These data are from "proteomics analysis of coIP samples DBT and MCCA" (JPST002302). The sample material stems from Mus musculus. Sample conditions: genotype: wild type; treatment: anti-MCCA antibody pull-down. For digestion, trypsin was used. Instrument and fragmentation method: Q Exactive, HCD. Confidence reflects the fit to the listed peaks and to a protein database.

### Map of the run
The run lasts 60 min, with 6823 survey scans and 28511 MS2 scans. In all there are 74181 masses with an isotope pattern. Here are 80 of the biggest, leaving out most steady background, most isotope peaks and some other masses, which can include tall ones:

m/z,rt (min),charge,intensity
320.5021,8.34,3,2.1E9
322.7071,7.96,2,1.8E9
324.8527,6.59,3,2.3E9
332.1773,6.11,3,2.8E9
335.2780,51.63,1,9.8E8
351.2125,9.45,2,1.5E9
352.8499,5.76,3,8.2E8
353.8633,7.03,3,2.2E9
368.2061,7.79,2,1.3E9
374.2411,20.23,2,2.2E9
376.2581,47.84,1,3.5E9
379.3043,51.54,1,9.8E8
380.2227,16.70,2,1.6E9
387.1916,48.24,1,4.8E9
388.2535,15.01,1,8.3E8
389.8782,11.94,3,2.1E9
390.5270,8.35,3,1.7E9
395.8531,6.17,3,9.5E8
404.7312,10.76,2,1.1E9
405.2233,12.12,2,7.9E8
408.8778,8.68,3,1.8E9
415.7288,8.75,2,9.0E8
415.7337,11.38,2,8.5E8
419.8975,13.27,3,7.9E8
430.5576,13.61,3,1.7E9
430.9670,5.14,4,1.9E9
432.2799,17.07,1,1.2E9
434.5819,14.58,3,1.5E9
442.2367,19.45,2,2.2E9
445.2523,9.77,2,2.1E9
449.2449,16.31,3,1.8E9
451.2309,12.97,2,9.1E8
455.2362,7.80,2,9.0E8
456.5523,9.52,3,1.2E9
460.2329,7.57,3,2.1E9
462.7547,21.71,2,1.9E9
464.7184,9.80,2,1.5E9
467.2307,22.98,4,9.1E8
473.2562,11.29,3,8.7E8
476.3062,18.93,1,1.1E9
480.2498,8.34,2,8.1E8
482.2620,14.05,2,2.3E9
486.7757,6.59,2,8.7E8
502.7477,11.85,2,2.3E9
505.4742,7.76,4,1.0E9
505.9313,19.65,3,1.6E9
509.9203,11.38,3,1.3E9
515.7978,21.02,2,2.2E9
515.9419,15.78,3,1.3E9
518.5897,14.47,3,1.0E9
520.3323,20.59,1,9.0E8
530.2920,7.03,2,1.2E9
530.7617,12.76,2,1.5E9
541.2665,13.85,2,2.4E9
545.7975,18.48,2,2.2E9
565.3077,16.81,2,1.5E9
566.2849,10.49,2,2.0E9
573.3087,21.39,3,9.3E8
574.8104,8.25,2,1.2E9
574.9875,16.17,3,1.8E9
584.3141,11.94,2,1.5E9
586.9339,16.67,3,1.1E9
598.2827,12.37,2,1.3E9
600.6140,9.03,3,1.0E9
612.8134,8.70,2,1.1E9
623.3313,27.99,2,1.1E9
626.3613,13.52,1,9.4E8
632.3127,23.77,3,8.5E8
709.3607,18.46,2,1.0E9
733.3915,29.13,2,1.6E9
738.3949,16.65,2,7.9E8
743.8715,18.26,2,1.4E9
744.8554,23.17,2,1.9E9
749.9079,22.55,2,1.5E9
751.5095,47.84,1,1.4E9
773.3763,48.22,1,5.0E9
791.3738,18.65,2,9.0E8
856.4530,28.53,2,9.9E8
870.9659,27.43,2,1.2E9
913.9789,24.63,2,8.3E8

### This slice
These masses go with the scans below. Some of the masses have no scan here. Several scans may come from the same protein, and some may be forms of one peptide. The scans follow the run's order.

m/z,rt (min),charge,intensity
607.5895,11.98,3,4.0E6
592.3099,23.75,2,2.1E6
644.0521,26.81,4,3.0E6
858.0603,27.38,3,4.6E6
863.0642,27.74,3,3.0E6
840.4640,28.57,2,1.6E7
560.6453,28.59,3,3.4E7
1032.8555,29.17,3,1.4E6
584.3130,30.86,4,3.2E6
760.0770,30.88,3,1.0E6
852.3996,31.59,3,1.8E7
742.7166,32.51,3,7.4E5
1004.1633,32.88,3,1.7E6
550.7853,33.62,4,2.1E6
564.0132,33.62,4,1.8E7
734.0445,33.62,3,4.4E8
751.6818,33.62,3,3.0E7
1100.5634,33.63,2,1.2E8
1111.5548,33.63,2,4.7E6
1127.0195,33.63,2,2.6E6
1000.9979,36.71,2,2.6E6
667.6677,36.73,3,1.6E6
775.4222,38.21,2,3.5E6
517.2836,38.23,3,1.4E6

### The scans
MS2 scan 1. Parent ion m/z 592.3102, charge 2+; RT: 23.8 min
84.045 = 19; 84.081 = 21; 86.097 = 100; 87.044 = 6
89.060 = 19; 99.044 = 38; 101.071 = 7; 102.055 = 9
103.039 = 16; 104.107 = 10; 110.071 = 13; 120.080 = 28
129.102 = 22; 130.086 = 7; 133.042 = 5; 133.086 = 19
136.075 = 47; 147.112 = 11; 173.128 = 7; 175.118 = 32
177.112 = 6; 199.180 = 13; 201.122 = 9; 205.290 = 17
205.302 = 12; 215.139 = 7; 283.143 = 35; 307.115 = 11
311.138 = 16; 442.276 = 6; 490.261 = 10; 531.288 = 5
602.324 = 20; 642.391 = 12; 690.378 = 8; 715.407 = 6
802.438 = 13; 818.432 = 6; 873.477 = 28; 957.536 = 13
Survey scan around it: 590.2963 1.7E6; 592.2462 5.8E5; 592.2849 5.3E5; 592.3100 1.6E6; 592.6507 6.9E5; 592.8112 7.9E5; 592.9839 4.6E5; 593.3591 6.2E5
Ranking:
1) YFASIAAIGDR: 99%
Peak identities: 86.097 (imm L/I), 136.075 (imm Y), 283.143 (a2), 175.118 (y1), 873.477 (y9), 120.080 (imm F), 602.324 (y6), 311.138 (b2), 802.438 (y8), 201.122 (internal SI), 173.128 (internal SI-CO), 715.407 (y7), 531.288 (y5)

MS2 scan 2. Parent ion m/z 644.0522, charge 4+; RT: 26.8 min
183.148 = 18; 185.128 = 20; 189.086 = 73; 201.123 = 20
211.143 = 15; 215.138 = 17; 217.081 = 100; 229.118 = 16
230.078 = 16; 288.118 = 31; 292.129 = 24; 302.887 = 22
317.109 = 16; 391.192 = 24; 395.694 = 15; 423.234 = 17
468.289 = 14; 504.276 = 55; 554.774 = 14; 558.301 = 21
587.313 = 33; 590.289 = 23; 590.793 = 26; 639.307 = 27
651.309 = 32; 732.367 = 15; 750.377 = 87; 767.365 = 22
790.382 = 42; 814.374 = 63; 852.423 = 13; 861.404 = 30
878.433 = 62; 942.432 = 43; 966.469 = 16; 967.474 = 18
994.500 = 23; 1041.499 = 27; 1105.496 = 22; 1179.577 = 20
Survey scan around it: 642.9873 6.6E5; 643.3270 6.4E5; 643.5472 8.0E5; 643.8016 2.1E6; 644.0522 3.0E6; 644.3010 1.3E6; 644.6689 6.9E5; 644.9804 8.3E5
Ranking:
1) SEAPPHIFSISDNAYQYM[+15.9949]LTDR selected as M+2: 90%
Peak identities: 217.081 (b2), 750.377 (y6-CH4SO), 189.086 (a2), 814.374 (y6), 878.433 (y7-CH4SO), 504.276 (y4), 942.432 (y7), 587.313 (y5-CH4SO), 651.309 (y5), 288.118 (b3), 1041.499 (y8-CH4SO), 391.192 (y3), 1105.496 (y8), 967.474 (b9 M+1), 966.469 (b9), 317.109 (internal SDN), 732.367 (b7)

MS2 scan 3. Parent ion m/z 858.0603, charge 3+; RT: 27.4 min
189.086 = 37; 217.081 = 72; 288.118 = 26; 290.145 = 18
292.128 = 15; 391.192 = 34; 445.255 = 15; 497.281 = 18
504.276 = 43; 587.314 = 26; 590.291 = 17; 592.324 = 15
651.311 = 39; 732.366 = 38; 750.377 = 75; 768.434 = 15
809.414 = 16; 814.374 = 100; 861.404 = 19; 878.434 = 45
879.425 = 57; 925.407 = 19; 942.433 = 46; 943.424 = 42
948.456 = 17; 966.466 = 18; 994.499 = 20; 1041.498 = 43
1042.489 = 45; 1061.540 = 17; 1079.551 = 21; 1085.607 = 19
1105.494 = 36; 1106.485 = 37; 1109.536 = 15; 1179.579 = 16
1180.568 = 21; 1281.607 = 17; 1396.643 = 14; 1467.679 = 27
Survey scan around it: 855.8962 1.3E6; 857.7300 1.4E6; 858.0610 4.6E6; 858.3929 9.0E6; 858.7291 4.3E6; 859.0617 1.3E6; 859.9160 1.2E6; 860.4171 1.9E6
Ranking:
1) SEAPPHIFSISDN[+0.9840]AYQYM[+15.9949]LTDR: 95%
Peak identities: 814.374 (y6), 750.377 (y6-CH4SO), 217.081 (b2), 879.425 (b8), 942.433 (y7), 878.434 (y7-CH4SO), 1041.498 (y8-CH4SO), 504.276 (y4), 651.311 (y5), 732.366 (b7), 189.086 (a2), 1105.494 (y8), 391.192 (y3), 1467.679 (b14), 587.314 (y5-CH4SO), 288.118 (b3), 1079.551 (b10), 925.407 (y7-NH3), 966.466 (b9), 290.145 (y2), 1061.540 (b10-H2O), 948.456 (b9-H2O), 1281.607 (b12), 592.324 (internal PPHIF), 292.128 (internal YQ), 445.255 (internal PPHI), 1396.643 (b13)

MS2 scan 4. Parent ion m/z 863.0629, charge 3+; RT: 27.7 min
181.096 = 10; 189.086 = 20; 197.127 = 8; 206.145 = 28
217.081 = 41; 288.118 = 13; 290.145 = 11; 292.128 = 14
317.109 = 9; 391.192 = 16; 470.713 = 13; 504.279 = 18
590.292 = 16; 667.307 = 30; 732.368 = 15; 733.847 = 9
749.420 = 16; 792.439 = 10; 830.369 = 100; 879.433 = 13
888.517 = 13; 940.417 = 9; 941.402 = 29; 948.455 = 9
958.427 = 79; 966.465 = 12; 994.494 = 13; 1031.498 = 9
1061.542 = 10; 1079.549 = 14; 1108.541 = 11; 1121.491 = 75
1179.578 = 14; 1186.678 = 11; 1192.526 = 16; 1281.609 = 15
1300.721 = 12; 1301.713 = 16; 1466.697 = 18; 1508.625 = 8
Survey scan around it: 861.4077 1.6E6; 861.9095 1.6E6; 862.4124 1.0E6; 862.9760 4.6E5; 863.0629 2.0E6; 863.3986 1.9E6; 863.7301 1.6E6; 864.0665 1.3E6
Relative to scan 3, this peptide measures about 15.01 Da heavier. Recurring here: that scan's b7, b8, b9, b10, b12, y2, y3 and y4.
Ranking:
1) SEAPPHIFSISDNAYQYM[+31.9898]LTDR: 90%
Peak identities: 830.369 (y6), 958.427 (y7), 1121.491 (y8), 217.081 (b2), 667.307 (y5), 941.402 (y7-NH3), 189.086 (a2), 1466.697 (b14), 504.279 (y4), 1192.526 (y9), 391.192 (y3), 1281.609 (b12), 732.368 (b7), 1079.549 (b10), 292.128 (internal YQ), 288.118 (b3), 879.433 (b8), 470.713 (y7-H2O++), 966.465 (b9), 290.145 (y2), 1061.542 (b10-H2O), 317.109 (internal SDN), 940.417 (y7-H2O), 733.847 (b14++), 948.455 (b9-H2O), 1508.625 (y12)

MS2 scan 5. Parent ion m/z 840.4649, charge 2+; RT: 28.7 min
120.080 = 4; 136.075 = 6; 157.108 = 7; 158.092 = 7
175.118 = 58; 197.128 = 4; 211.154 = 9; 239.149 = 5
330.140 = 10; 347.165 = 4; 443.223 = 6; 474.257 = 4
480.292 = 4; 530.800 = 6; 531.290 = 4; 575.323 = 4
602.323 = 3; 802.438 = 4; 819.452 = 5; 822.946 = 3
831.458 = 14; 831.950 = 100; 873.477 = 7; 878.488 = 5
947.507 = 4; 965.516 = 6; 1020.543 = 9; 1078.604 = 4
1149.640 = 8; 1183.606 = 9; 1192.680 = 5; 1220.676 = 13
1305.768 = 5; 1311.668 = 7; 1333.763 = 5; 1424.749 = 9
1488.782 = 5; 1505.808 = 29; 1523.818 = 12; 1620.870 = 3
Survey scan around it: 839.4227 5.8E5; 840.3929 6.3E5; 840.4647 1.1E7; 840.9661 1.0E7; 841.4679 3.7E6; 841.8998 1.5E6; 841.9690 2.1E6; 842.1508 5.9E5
Relative to scan 1, the neutral mass is about 496.31 Da heavier. Recurring here: scan 1's y1, y5, y6, y8 and y9.
Ranking:
1) RVIQYFASIAAIGDR: 99%
Peak identities: 831.950 (precursor-NH3++), 175.118 (y1), 1505.808 (b14), 831.458 (precursor-H2O++), 1220.676 (b11), 1523.818 (y14), 330.140 (y3-NH3), 1183.606 (y11), 1020.543 (y10), 1424.749 (y13), 1149.640 (b10), 873.477 (y9), 1311.668 (y12), 158.092 (y1-NH3), 157.108 (y1-H2O), 965.516 (b8), 530.800 (b9-H2O++), 136.075 (imm Y), 443.223 (y4-NH3), 239.149 (b2-NH3), 1305.768 (a12), 1333.763 (b12), 1488.782 (b14-NH3), 1192.680 (a11), 878.488 (b7), 1078.604 (b9), 531.290 (y5), 120.080 (imm F), 802.438 (y8), 575.323 (b10++), 347.165 (y3), 947.507 (b8-H2O), 474.257 (b8-H2O++), 480.292 (b4-NH3), 602.323 (y6)

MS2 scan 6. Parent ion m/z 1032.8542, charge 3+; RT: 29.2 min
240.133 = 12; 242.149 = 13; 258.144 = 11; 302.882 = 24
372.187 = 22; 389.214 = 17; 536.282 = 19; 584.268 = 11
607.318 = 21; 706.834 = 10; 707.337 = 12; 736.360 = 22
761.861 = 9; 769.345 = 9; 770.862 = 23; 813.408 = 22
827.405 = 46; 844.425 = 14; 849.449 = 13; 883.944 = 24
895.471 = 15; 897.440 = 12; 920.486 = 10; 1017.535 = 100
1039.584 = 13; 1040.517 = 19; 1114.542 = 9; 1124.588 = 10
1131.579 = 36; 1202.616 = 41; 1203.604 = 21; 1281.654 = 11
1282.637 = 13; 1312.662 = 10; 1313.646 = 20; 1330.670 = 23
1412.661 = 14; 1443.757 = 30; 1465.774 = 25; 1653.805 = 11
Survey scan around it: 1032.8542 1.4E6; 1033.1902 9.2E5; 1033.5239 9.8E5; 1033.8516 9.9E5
Ranking:
1) KENPN[+0.9840]ANKGTLEDQIIQANPALEAFGNAK: 80%
2) KEN[+0.9840]PNANKGTLEDQIIQANPALEAFGNAK: 10%
3) KENPNAN[+0.9840]KGTLEDQIIQANPALEAFGNAK: 5%
Same sequence; the site is what is uncertain.
Peak identities for the first candidate: 1017.535 (y10), 827.405 (b15++), 1202.616 (y12), 1131.579 (y11), 1443.757 (y14), 883.944 (b16++), 1330.670 (y13), 770.862 (b14++), 736.360 (y7), 372.187 (b3), 607.318 (y6), 1313.646 (y13-NH3), 1040.517 (b19++), 536.282 (y5), 389.214 (y4), 1412.661 (b13), 242.149 (internal QI), 849.449 (y8), 707.337 (b13++ M+1), 897.440 (b8), 240.133 (b2-H2O), 258.144 (b2), 584.268 (b5), 1653.805 (b15), 1312.662 (y13-H2O), 706.834 (b13++), 920.486 (y9), 769.345 (b7), 1114.542 (y11-NH3), 761.861 (b14-H2O++)

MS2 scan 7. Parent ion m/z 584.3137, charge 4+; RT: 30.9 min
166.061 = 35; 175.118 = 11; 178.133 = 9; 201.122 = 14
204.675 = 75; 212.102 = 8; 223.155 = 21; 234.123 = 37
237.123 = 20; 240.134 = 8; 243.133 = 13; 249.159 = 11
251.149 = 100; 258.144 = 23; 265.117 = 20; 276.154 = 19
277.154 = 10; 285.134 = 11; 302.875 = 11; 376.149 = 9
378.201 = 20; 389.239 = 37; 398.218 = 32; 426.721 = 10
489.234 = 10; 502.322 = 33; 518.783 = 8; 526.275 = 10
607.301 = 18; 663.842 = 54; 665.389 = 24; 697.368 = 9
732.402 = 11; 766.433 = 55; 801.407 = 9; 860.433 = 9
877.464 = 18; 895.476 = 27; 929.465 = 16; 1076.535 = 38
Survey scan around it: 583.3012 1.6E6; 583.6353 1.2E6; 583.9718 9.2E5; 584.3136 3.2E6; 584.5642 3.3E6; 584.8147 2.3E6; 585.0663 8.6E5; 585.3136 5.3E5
Ranking:
1) IHFGATGK[+57.0215]LASADIETYLLEK: 65%
Peak identities: 251.149 (b2), 766.433 (y6), 663.842 (b13++), 389.239 (y3), 502.322 (y4), 398.218 (b3), 895.476 (y7), 665.389 (y5), 258.144 (y2-H2O), 223.155 (a2), 265.117 (internal TY), 237.123 (internal TY-CO), 378.201 (internal TYL), 276.154 (y2), 877.464 (y7-H2O), 243.133 (internal IE), 285.134 (internal HF), 249.159 (internal YL-CO), 277.154 (internal YL), 526.275 (b5), 426.721 (b8-NH3++), 518.783 (b10-NH3++)

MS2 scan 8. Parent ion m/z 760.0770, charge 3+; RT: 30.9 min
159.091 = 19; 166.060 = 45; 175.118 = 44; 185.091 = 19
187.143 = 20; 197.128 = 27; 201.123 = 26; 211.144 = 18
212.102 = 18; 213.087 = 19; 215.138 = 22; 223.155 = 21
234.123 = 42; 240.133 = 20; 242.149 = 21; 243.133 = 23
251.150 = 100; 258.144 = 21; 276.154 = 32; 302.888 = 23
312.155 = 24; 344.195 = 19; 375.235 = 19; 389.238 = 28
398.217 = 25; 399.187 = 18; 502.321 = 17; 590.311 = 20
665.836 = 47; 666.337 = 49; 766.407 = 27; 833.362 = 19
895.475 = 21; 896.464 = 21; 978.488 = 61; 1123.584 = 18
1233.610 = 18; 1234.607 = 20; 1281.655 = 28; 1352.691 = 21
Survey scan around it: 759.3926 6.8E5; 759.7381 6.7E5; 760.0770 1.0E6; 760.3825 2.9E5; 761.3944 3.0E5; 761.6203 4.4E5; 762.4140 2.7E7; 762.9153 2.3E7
Ranking:
1) IHFGATGKLASADIETYLLEK selected as M+1: 90%
Peak identities: 251.150 (b2), 666.337 (b7-H2O), 276.154 (y2), 389.238 (y3), 1281.655 (y11), 398.217 (b3), 258.144 (y2-H2O), 1352.691 (y12), 223.155 (a2), 895.475 (y7), 1123.584 (y9), 502.321 (y4)

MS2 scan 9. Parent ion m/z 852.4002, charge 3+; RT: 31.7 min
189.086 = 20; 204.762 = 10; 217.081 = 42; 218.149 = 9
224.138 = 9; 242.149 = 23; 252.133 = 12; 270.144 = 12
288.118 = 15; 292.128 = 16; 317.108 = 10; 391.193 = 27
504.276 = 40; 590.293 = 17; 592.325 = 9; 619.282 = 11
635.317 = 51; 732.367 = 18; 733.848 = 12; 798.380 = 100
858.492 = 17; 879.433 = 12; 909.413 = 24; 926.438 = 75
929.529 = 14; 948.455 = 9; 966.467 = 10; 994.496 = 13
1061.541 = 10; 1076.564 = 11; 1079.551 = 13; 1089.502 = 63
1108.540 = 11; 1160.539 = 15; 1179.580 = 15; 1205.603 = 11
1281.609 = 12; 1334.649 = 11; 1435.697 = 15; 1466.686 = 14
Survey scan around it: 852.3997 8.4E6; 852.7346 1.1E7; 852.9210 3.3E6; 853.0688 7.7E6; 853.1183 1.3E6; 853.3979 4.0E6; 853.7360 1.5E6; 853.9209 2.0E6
Relative to scan 4, this peptide measures about 31.99 Da lighter. The peaks in common include scan 4's b8, b9, b10, b12, b14, b14++, y3 and y4. Moved by the same mass: that scan's y5 to 635.317, y6 to 798.380, y7 to 926.438, y8 to 1089.502, y9 to 1160.539.
Ranking:
1) SEAPPHIFSISDNAYQYMLTDR: 99%
Peak identities: 798.380 (y6), 926.438 (y7), 1089.502 (y8), 635.317 (y5), 217.081 (b2), 504.276 (y4), 391.193 (y3), 909.413 (y7-NH3), 189.086 (a2), 732.367 (b7), 292.128 (internal YQ), 1160.539 (y9), 288.118 (b3), 1466.686 (b14), 1079.551 (b10), 1281.609 (b12), 879.433 (b8), 733.848 (b14++), 619.282 (b6), 966.467 (b9), 1061.541 (b10-H2O), 317.108 (internal SDN), 592.325 (internal PPHIF), 948.455 (b9-H2O)

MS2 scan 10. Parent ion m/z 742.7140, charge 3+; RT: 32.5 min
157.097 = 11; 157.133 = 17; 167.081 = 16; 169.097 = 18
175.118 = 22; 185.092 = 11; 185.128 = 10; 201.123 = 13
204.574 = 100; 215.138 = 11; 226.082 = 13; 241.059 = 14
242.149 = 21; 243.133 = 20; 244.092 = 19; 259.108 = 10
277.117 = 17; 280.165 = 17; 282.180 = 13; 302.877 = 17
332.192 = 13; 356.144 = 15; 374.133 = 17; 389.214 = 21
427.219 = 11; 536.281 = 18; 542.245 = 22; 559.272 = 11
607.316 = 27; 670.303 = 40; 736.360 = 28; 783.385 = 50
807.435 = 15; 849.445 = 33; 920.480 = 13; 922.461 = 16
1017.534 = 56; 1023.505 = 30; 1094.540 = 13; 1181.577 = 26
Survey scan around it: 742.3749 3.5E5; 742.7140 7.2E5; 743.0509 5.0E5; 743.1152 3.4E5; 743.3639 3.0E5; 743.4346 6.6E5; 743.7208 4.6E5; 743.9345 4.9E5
Ranking:
1) [+26.0157]-GTLEDQIIQANPALEAFGNAK: 90%
Peak identities: 1017.534 (y10), 783.385 (b7), 670.303 (b6), 849.445 (y8), 736.360 (y7), 607.316 (y6), 542.245 (b5), 242.149 (internal QI), 389.214 (y4), 243.133 (internal LE), 244.092 (internal DQ), 169.097 (internal PA), 536.281 (y5), 157.133 (internal AL-CO), 280.165 (b3-H2O), 167.081 (b2-H2O), 332.192 (y3), 920.480 (y9), 201.123 (y2-NH3), 282.180 (internal PAL), 215.138 (internal TL), 427.219 (b4), 185.092 (b2), 157.097 (a2), 185.128 (internal AL)

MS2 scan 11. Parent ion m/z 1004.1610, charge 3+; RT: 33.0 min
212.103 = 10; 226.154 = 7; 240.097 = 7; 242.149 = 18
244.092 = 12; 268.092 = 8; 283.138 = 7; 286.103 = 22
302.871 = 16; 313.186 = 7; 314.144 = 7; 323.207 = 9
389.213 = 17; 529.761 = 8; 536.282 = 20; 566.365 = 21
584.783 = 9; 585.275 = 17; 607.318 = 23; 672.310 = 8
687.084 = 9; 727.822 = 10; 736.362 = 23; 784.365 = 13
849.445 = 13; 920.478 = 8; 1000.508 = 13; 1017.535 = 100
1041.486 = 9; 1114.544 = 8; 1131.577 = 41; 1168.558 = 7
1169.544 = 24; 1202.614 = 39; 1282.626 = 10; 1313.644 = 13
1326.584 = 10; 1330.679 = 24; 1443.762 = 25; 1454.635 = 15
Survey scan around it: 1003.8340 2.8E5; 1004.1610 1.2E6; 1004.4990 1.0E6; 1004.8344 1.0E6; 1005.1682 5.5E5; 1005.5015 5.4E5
Ranking: unassigned

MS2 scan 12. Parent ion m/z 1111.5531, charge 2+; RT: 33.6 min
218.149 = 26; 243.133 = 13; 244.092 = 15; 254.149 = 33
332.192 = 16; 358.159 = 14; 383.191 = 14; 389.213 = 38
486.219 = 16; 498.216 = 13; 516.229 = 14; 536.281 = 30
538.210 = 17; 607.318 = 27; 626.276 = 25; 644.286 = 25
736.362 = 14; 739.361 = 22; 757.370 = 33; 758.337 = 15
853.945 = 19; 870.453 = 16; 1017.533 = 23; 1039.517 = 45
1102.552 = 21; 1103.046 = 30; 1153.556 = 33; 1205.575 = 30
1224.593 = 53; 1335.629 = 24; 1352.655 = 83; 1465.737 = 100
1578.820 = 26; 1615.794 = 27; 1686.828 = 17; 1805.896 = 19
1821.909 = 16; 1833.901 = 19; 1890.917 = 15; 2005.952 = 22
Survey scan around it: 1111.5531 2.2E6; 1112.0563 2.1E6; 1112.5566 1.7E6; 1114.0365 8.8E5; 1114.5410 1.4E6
Ranking: unidentified

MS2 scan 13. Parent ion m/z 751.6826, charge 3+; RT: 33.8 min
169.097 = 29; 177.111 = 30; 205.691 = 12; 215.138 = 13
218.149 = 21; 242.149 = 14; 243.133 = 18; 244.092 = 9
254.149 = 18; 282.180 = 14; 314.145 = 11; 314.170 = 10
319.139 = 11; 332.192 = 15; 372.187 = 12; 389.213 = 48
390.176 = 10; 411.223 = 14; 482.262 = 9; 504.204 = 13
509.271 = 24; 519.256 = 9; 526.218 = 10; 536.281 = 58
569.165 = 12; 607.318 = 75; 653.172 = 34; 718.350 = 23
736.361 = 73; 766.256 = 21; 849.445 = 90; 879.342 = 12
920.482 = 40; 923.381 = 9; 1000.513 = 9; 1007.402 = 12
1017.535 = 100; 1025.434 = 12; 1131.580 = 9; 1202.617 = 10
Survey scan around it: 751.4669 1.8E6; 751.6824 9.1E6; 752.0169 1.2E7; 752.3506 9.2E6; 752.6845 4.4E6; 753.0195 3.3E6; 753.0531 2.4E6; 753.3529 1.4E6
Relative to scan 10, this peptide measures about 26.91 Da heavier. Shared peaks include scan 10's y3, y4, y5, y6, y7, y8, y9 and y10.
Ranking:
1) GTLEDQIIQANPALEAFGNAK and an iron(III) ion in place of three protons (+52.911 Da), position not fixed by the fragments: 90%
Peak identities: 1017.535 (y10), 849.445 (y8), 607.318 (y6), 736.361 (y7), 536.281 (y5), 389.213 (y4), 920.482 (y9), 169.097 (internal PA), 509.271 (y10++), 718.350 (y7-H2O), 218.149 (y2), 254.149 (b3-H2O), 243.133 (internal LE), 332.192 (y3), 242.149 (internal QI), 411.223 (internal PALE), 282.180 (internal PAL), 215.138 (internal TL), 372.187 (y4-NH3), 319.139 (internal FGN), 314.145 (internal QAN), 1202.617 (y12), 390.176 (internal AFGN), 314.170 (internal ALE), 519.256 (y5-NH3), 482.262 (internal PALEA), 1000.513 (y10-NH3), 1131.580 (y11), 244.092 (internal DQ)

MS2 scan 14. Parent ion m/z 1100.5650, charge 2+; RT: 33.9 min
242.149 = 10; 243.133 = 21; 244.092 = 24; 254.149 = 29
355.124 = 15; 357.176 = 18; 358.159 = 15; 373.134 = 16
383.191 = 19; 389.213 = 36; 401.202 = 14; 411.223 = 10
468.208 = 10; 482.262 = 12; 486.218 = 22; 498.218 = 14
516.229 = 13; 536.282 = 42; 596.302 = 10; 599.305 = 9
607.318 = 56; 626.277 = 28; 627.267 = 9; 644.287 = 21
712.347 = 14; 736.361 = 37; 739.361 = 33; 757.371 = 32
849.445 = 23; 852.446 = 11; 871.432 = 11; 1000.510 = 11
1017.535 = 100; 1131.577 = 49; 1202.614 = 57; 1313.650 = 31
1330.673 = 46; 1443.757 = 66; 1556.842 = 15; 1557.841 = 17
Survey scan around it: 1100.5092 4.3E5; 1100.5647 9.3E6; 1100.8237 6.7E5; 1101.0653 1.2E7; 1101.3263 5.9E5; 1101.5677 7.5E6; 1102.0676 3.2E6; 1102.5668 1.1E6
Relative to scan 10, the neutral mass is about 26.00 Da lighter. The peaks in common include scan 10's y4, y5, y6, y7, y8 and y10. Moved by the same mass: that scan's b5 to 516.229, b6 to 644.287, b7 to 757.371.
Ranking:
1) GTLEDQIIQANPALEAFGNAK: 99%
Peak identities: 1017.535 (y10), 1443.757 (y14), 1202.614 (y12), 607.318 (y6), 1131.577 (y11), 1330.673 (y13), 536.282 (y5), 736.361 (y7), 389.213 (y4), 739.361 (b7-H2O), 757.371 (b7), 1313.650 (y13-NH3), 254.149 (b3-H2O), 626.277 (b6-H2O), 244.092 (internal DQ), 849.445 (y8), 486.218 (internal LEDQ), 644.287 (b6), 243.133 (internal LE), 383.191 (b4-H2O), 357.176 (internal DQI), 1557.841 (y15 M+1), 373.134 (internal EDQ), 1556.842 (y15), 358.159 (internal LED), 355.124 (internal EDQ-H2O), 498.218 (b5-H2O), 401.202 (b4), 516.229 (b5), 482.262 (internal PALEA), 852.446 (b8-H2O), 1000.510 (y10-NH3), 411.223 (internal PALE), 242.149 (internal QI), 627.267 (b6-NH3)

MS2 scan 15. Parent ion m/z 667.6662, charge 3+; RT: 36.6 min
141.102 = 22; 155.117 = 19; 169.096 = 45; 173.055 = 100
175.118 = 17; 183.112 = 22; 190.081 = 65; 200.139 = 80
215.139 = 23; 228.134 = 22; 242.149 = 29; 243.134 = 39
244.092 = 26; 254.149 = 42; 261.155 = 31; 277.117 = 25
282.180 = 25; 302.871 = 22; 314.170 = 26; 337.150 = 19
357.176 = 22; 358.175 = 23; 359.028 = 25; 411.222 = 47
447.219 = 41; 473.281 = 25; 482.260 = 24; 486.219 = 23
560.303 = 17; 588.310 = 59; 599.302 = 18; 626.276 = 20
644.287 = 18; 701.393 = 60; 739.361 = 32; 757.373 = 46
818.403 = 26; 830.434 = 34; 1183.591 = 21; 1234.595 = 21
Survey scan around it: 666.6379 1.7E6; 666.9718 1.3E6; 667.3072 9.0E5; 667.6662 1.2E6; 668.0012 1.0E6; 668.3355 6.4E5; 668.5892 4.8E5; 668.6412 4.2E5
Relative to scan 14, this peptide measures about 199.14 Da lighter. Shared peaks include scan 14's b6 and b7. Moved by the same mass: scan 14's y4 to 190.081 (y2 here), y5 to 337.150 (y3 here), y10 to 818.403 (y8 here).
Ranking:
1) GTLEDQIIQANPALEAFGN: 90%
Peak identities: 173.055 (y2-NH3), 190.081 (y2), 411.222 (internal PALE), 757.373 (b7), 254.149 (b3-H2O), 739.361 (b7-H2O), 314.170 (internal ALE), 818.403 (y8), 282.180 (internal PAL), 482.260 (internal PALEA), 486.219 (internal LEDQ), 357.176 (internal DQI), 1183.591 (b11), 626.276 (b6-H2O), 337.150 (y3), 644.287 (b6)

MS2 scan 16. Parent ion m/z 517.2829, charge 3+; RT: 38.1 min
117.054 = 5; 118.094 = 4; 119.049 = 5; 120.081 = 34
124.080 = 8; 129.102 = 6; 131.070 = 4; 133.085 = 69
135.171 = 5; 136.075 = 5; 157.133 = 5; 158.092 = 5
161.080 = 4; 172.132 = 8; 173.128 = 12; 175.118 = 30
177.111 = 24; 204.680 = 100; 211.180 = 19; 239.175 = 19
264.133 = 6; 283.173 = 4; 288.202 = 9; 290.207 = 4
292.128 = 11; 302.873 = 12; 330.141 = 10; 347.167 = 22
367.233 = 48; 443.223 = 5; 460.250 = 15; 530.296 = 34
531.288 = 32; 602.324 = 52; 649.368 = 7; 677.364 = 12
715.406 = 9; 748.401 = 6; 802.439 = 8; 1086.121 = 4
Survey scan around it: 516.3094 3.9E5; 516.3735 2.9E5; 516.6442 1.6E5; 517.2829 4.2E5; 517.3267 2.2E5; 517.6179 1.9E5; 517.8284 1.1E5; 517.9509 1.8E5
Against scan 5, the neutral mass is about 130.09 Da lighter. Recurring here: scan 5's y1, y3, y5, y6 and y8. Moved by the same mass: scan 5's b7 to 748.401 (b6 here).
Ranking:
1) [+26.0157]-VIQYFASIAAIGDR: 90%
Peak identities: 602.324 (y6), 367.233 (b3), 530.296 (b4), 120.081 (imm F), 531.288 (y5), 175.118 (y1), 347.167 (y3), 239.175 (b2), 211.180 (a2), 460.250 (y4), 677.364 (b5), 292.128 (internal QY), 330.141 (y3-NH3), 715.406 (y7), 802.439 (y8), 649.368 (a5), 748.401 (b6), 264.133 (internal QY-CO), 136.075 (imm Y), 443.223 (y4-NH3), 158.092 (y1-NH3)

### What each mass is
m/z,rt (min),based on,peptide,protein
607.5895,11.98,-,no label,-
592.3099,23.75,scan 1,YFASIAAIGDR,Myh6
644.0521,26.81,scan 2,SEAPPHIFSISDNAYQYM[+15.9949]LTDR selected as M+2,Myh6 (or a close relative)
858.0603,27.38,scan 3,SEAPPHIFSISDN[+0.9840]AYQYM[+15.9949]LTDR,Myh6 (or a close relative)
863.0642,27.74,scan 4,SEAPPHIFSISDNAYQYM[+31.9898]LTDR,Myh6 (or a close relative)
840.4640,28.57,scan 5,RVIQYFASIAAIGDR,Myh6
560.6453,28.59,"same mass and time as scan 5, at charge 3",RVIQYFASIAAIGDR,Myh6
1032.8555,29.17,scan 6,KENPN[+0.9840]ANKGTLEDQIIQANPALEAFGNAK (site uncertain),Myh6
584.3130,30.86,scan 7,IHFGATGK[+57.0215]LASADIETYLLEK (uncertain),"Myh6 (or a close relative), if the peptide is right"
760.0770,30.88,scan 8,IHFGATGKLASADIETYLLEK selected as M+1,Myh6 (or a close relative)
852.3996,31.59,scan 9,SEAPPHIFSISDNAYQYMLTDR,Myh6 (or a close relative)
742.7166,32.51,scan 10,[+26.0157]-GTLEDQIIQANPALEAFGNAK,Myh6 (or a close relative)
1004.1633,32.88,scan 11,no label,-
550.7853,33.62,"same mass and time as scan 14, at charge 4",GTLEDQIIQANPALEAFGNAK,Myh6 (or a close relative)
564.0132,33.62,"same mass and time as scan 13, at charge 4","GTLEDQIIQANPALEAFGNAK, carrying an iron(III) ion in place of three protons (+52.911 Da) at an undetermined site",Myh6 (or a close relative)
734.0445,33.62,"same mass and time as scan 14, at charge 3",GTLEDQIIQANPALEAFGNAK,Myh6 (or a close relative)
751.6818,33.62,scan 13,"GTLEDQIIQANPALEAFGNAK, carrying an iron(III) ion in place of three protons (+52.911 Da) at an undetermined site",Myh6 (or a close relative)
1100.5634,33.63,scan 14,GTLEDQIIQANPALEAFGNAK,Myh6 (or a close relative)
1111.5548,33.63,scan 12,no label,-
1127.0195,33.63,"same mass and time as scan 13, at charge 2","GTLEDQIIQANPALEAFGNAK and an iron(III) ion in place of three protons (+52.911 Da), position not fixed by the fragments",Myh6 (or a close relative)
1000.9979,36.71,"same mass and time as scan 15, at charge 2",GTLEDQIIQANPALEAFGN,Myh6 (or a close relative)
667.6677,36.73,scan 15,GTLEDQIIQANPALEAFGN,Myh6 (or a close relative)
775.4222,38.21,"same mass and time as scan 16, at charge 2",[+26.0157]-VIQYFASIAAIGDR,Myh6
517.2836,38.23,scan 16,[+26.0157]-VIQYFASIAAIGDR,Myh6

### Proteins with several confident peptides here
- Scans 1, 2, 3, 4, 5, 6, 8, 9, 10, 13, 14, 15 and 16: 8 peptides of Myosin-6 (Myh6, Q02566). These scans cover residues 148-169, 190-204, 207-235 and 251-271 of its 1938 residues. 4 of the peptides could also come from a close relative. Scan 7 may belong here too.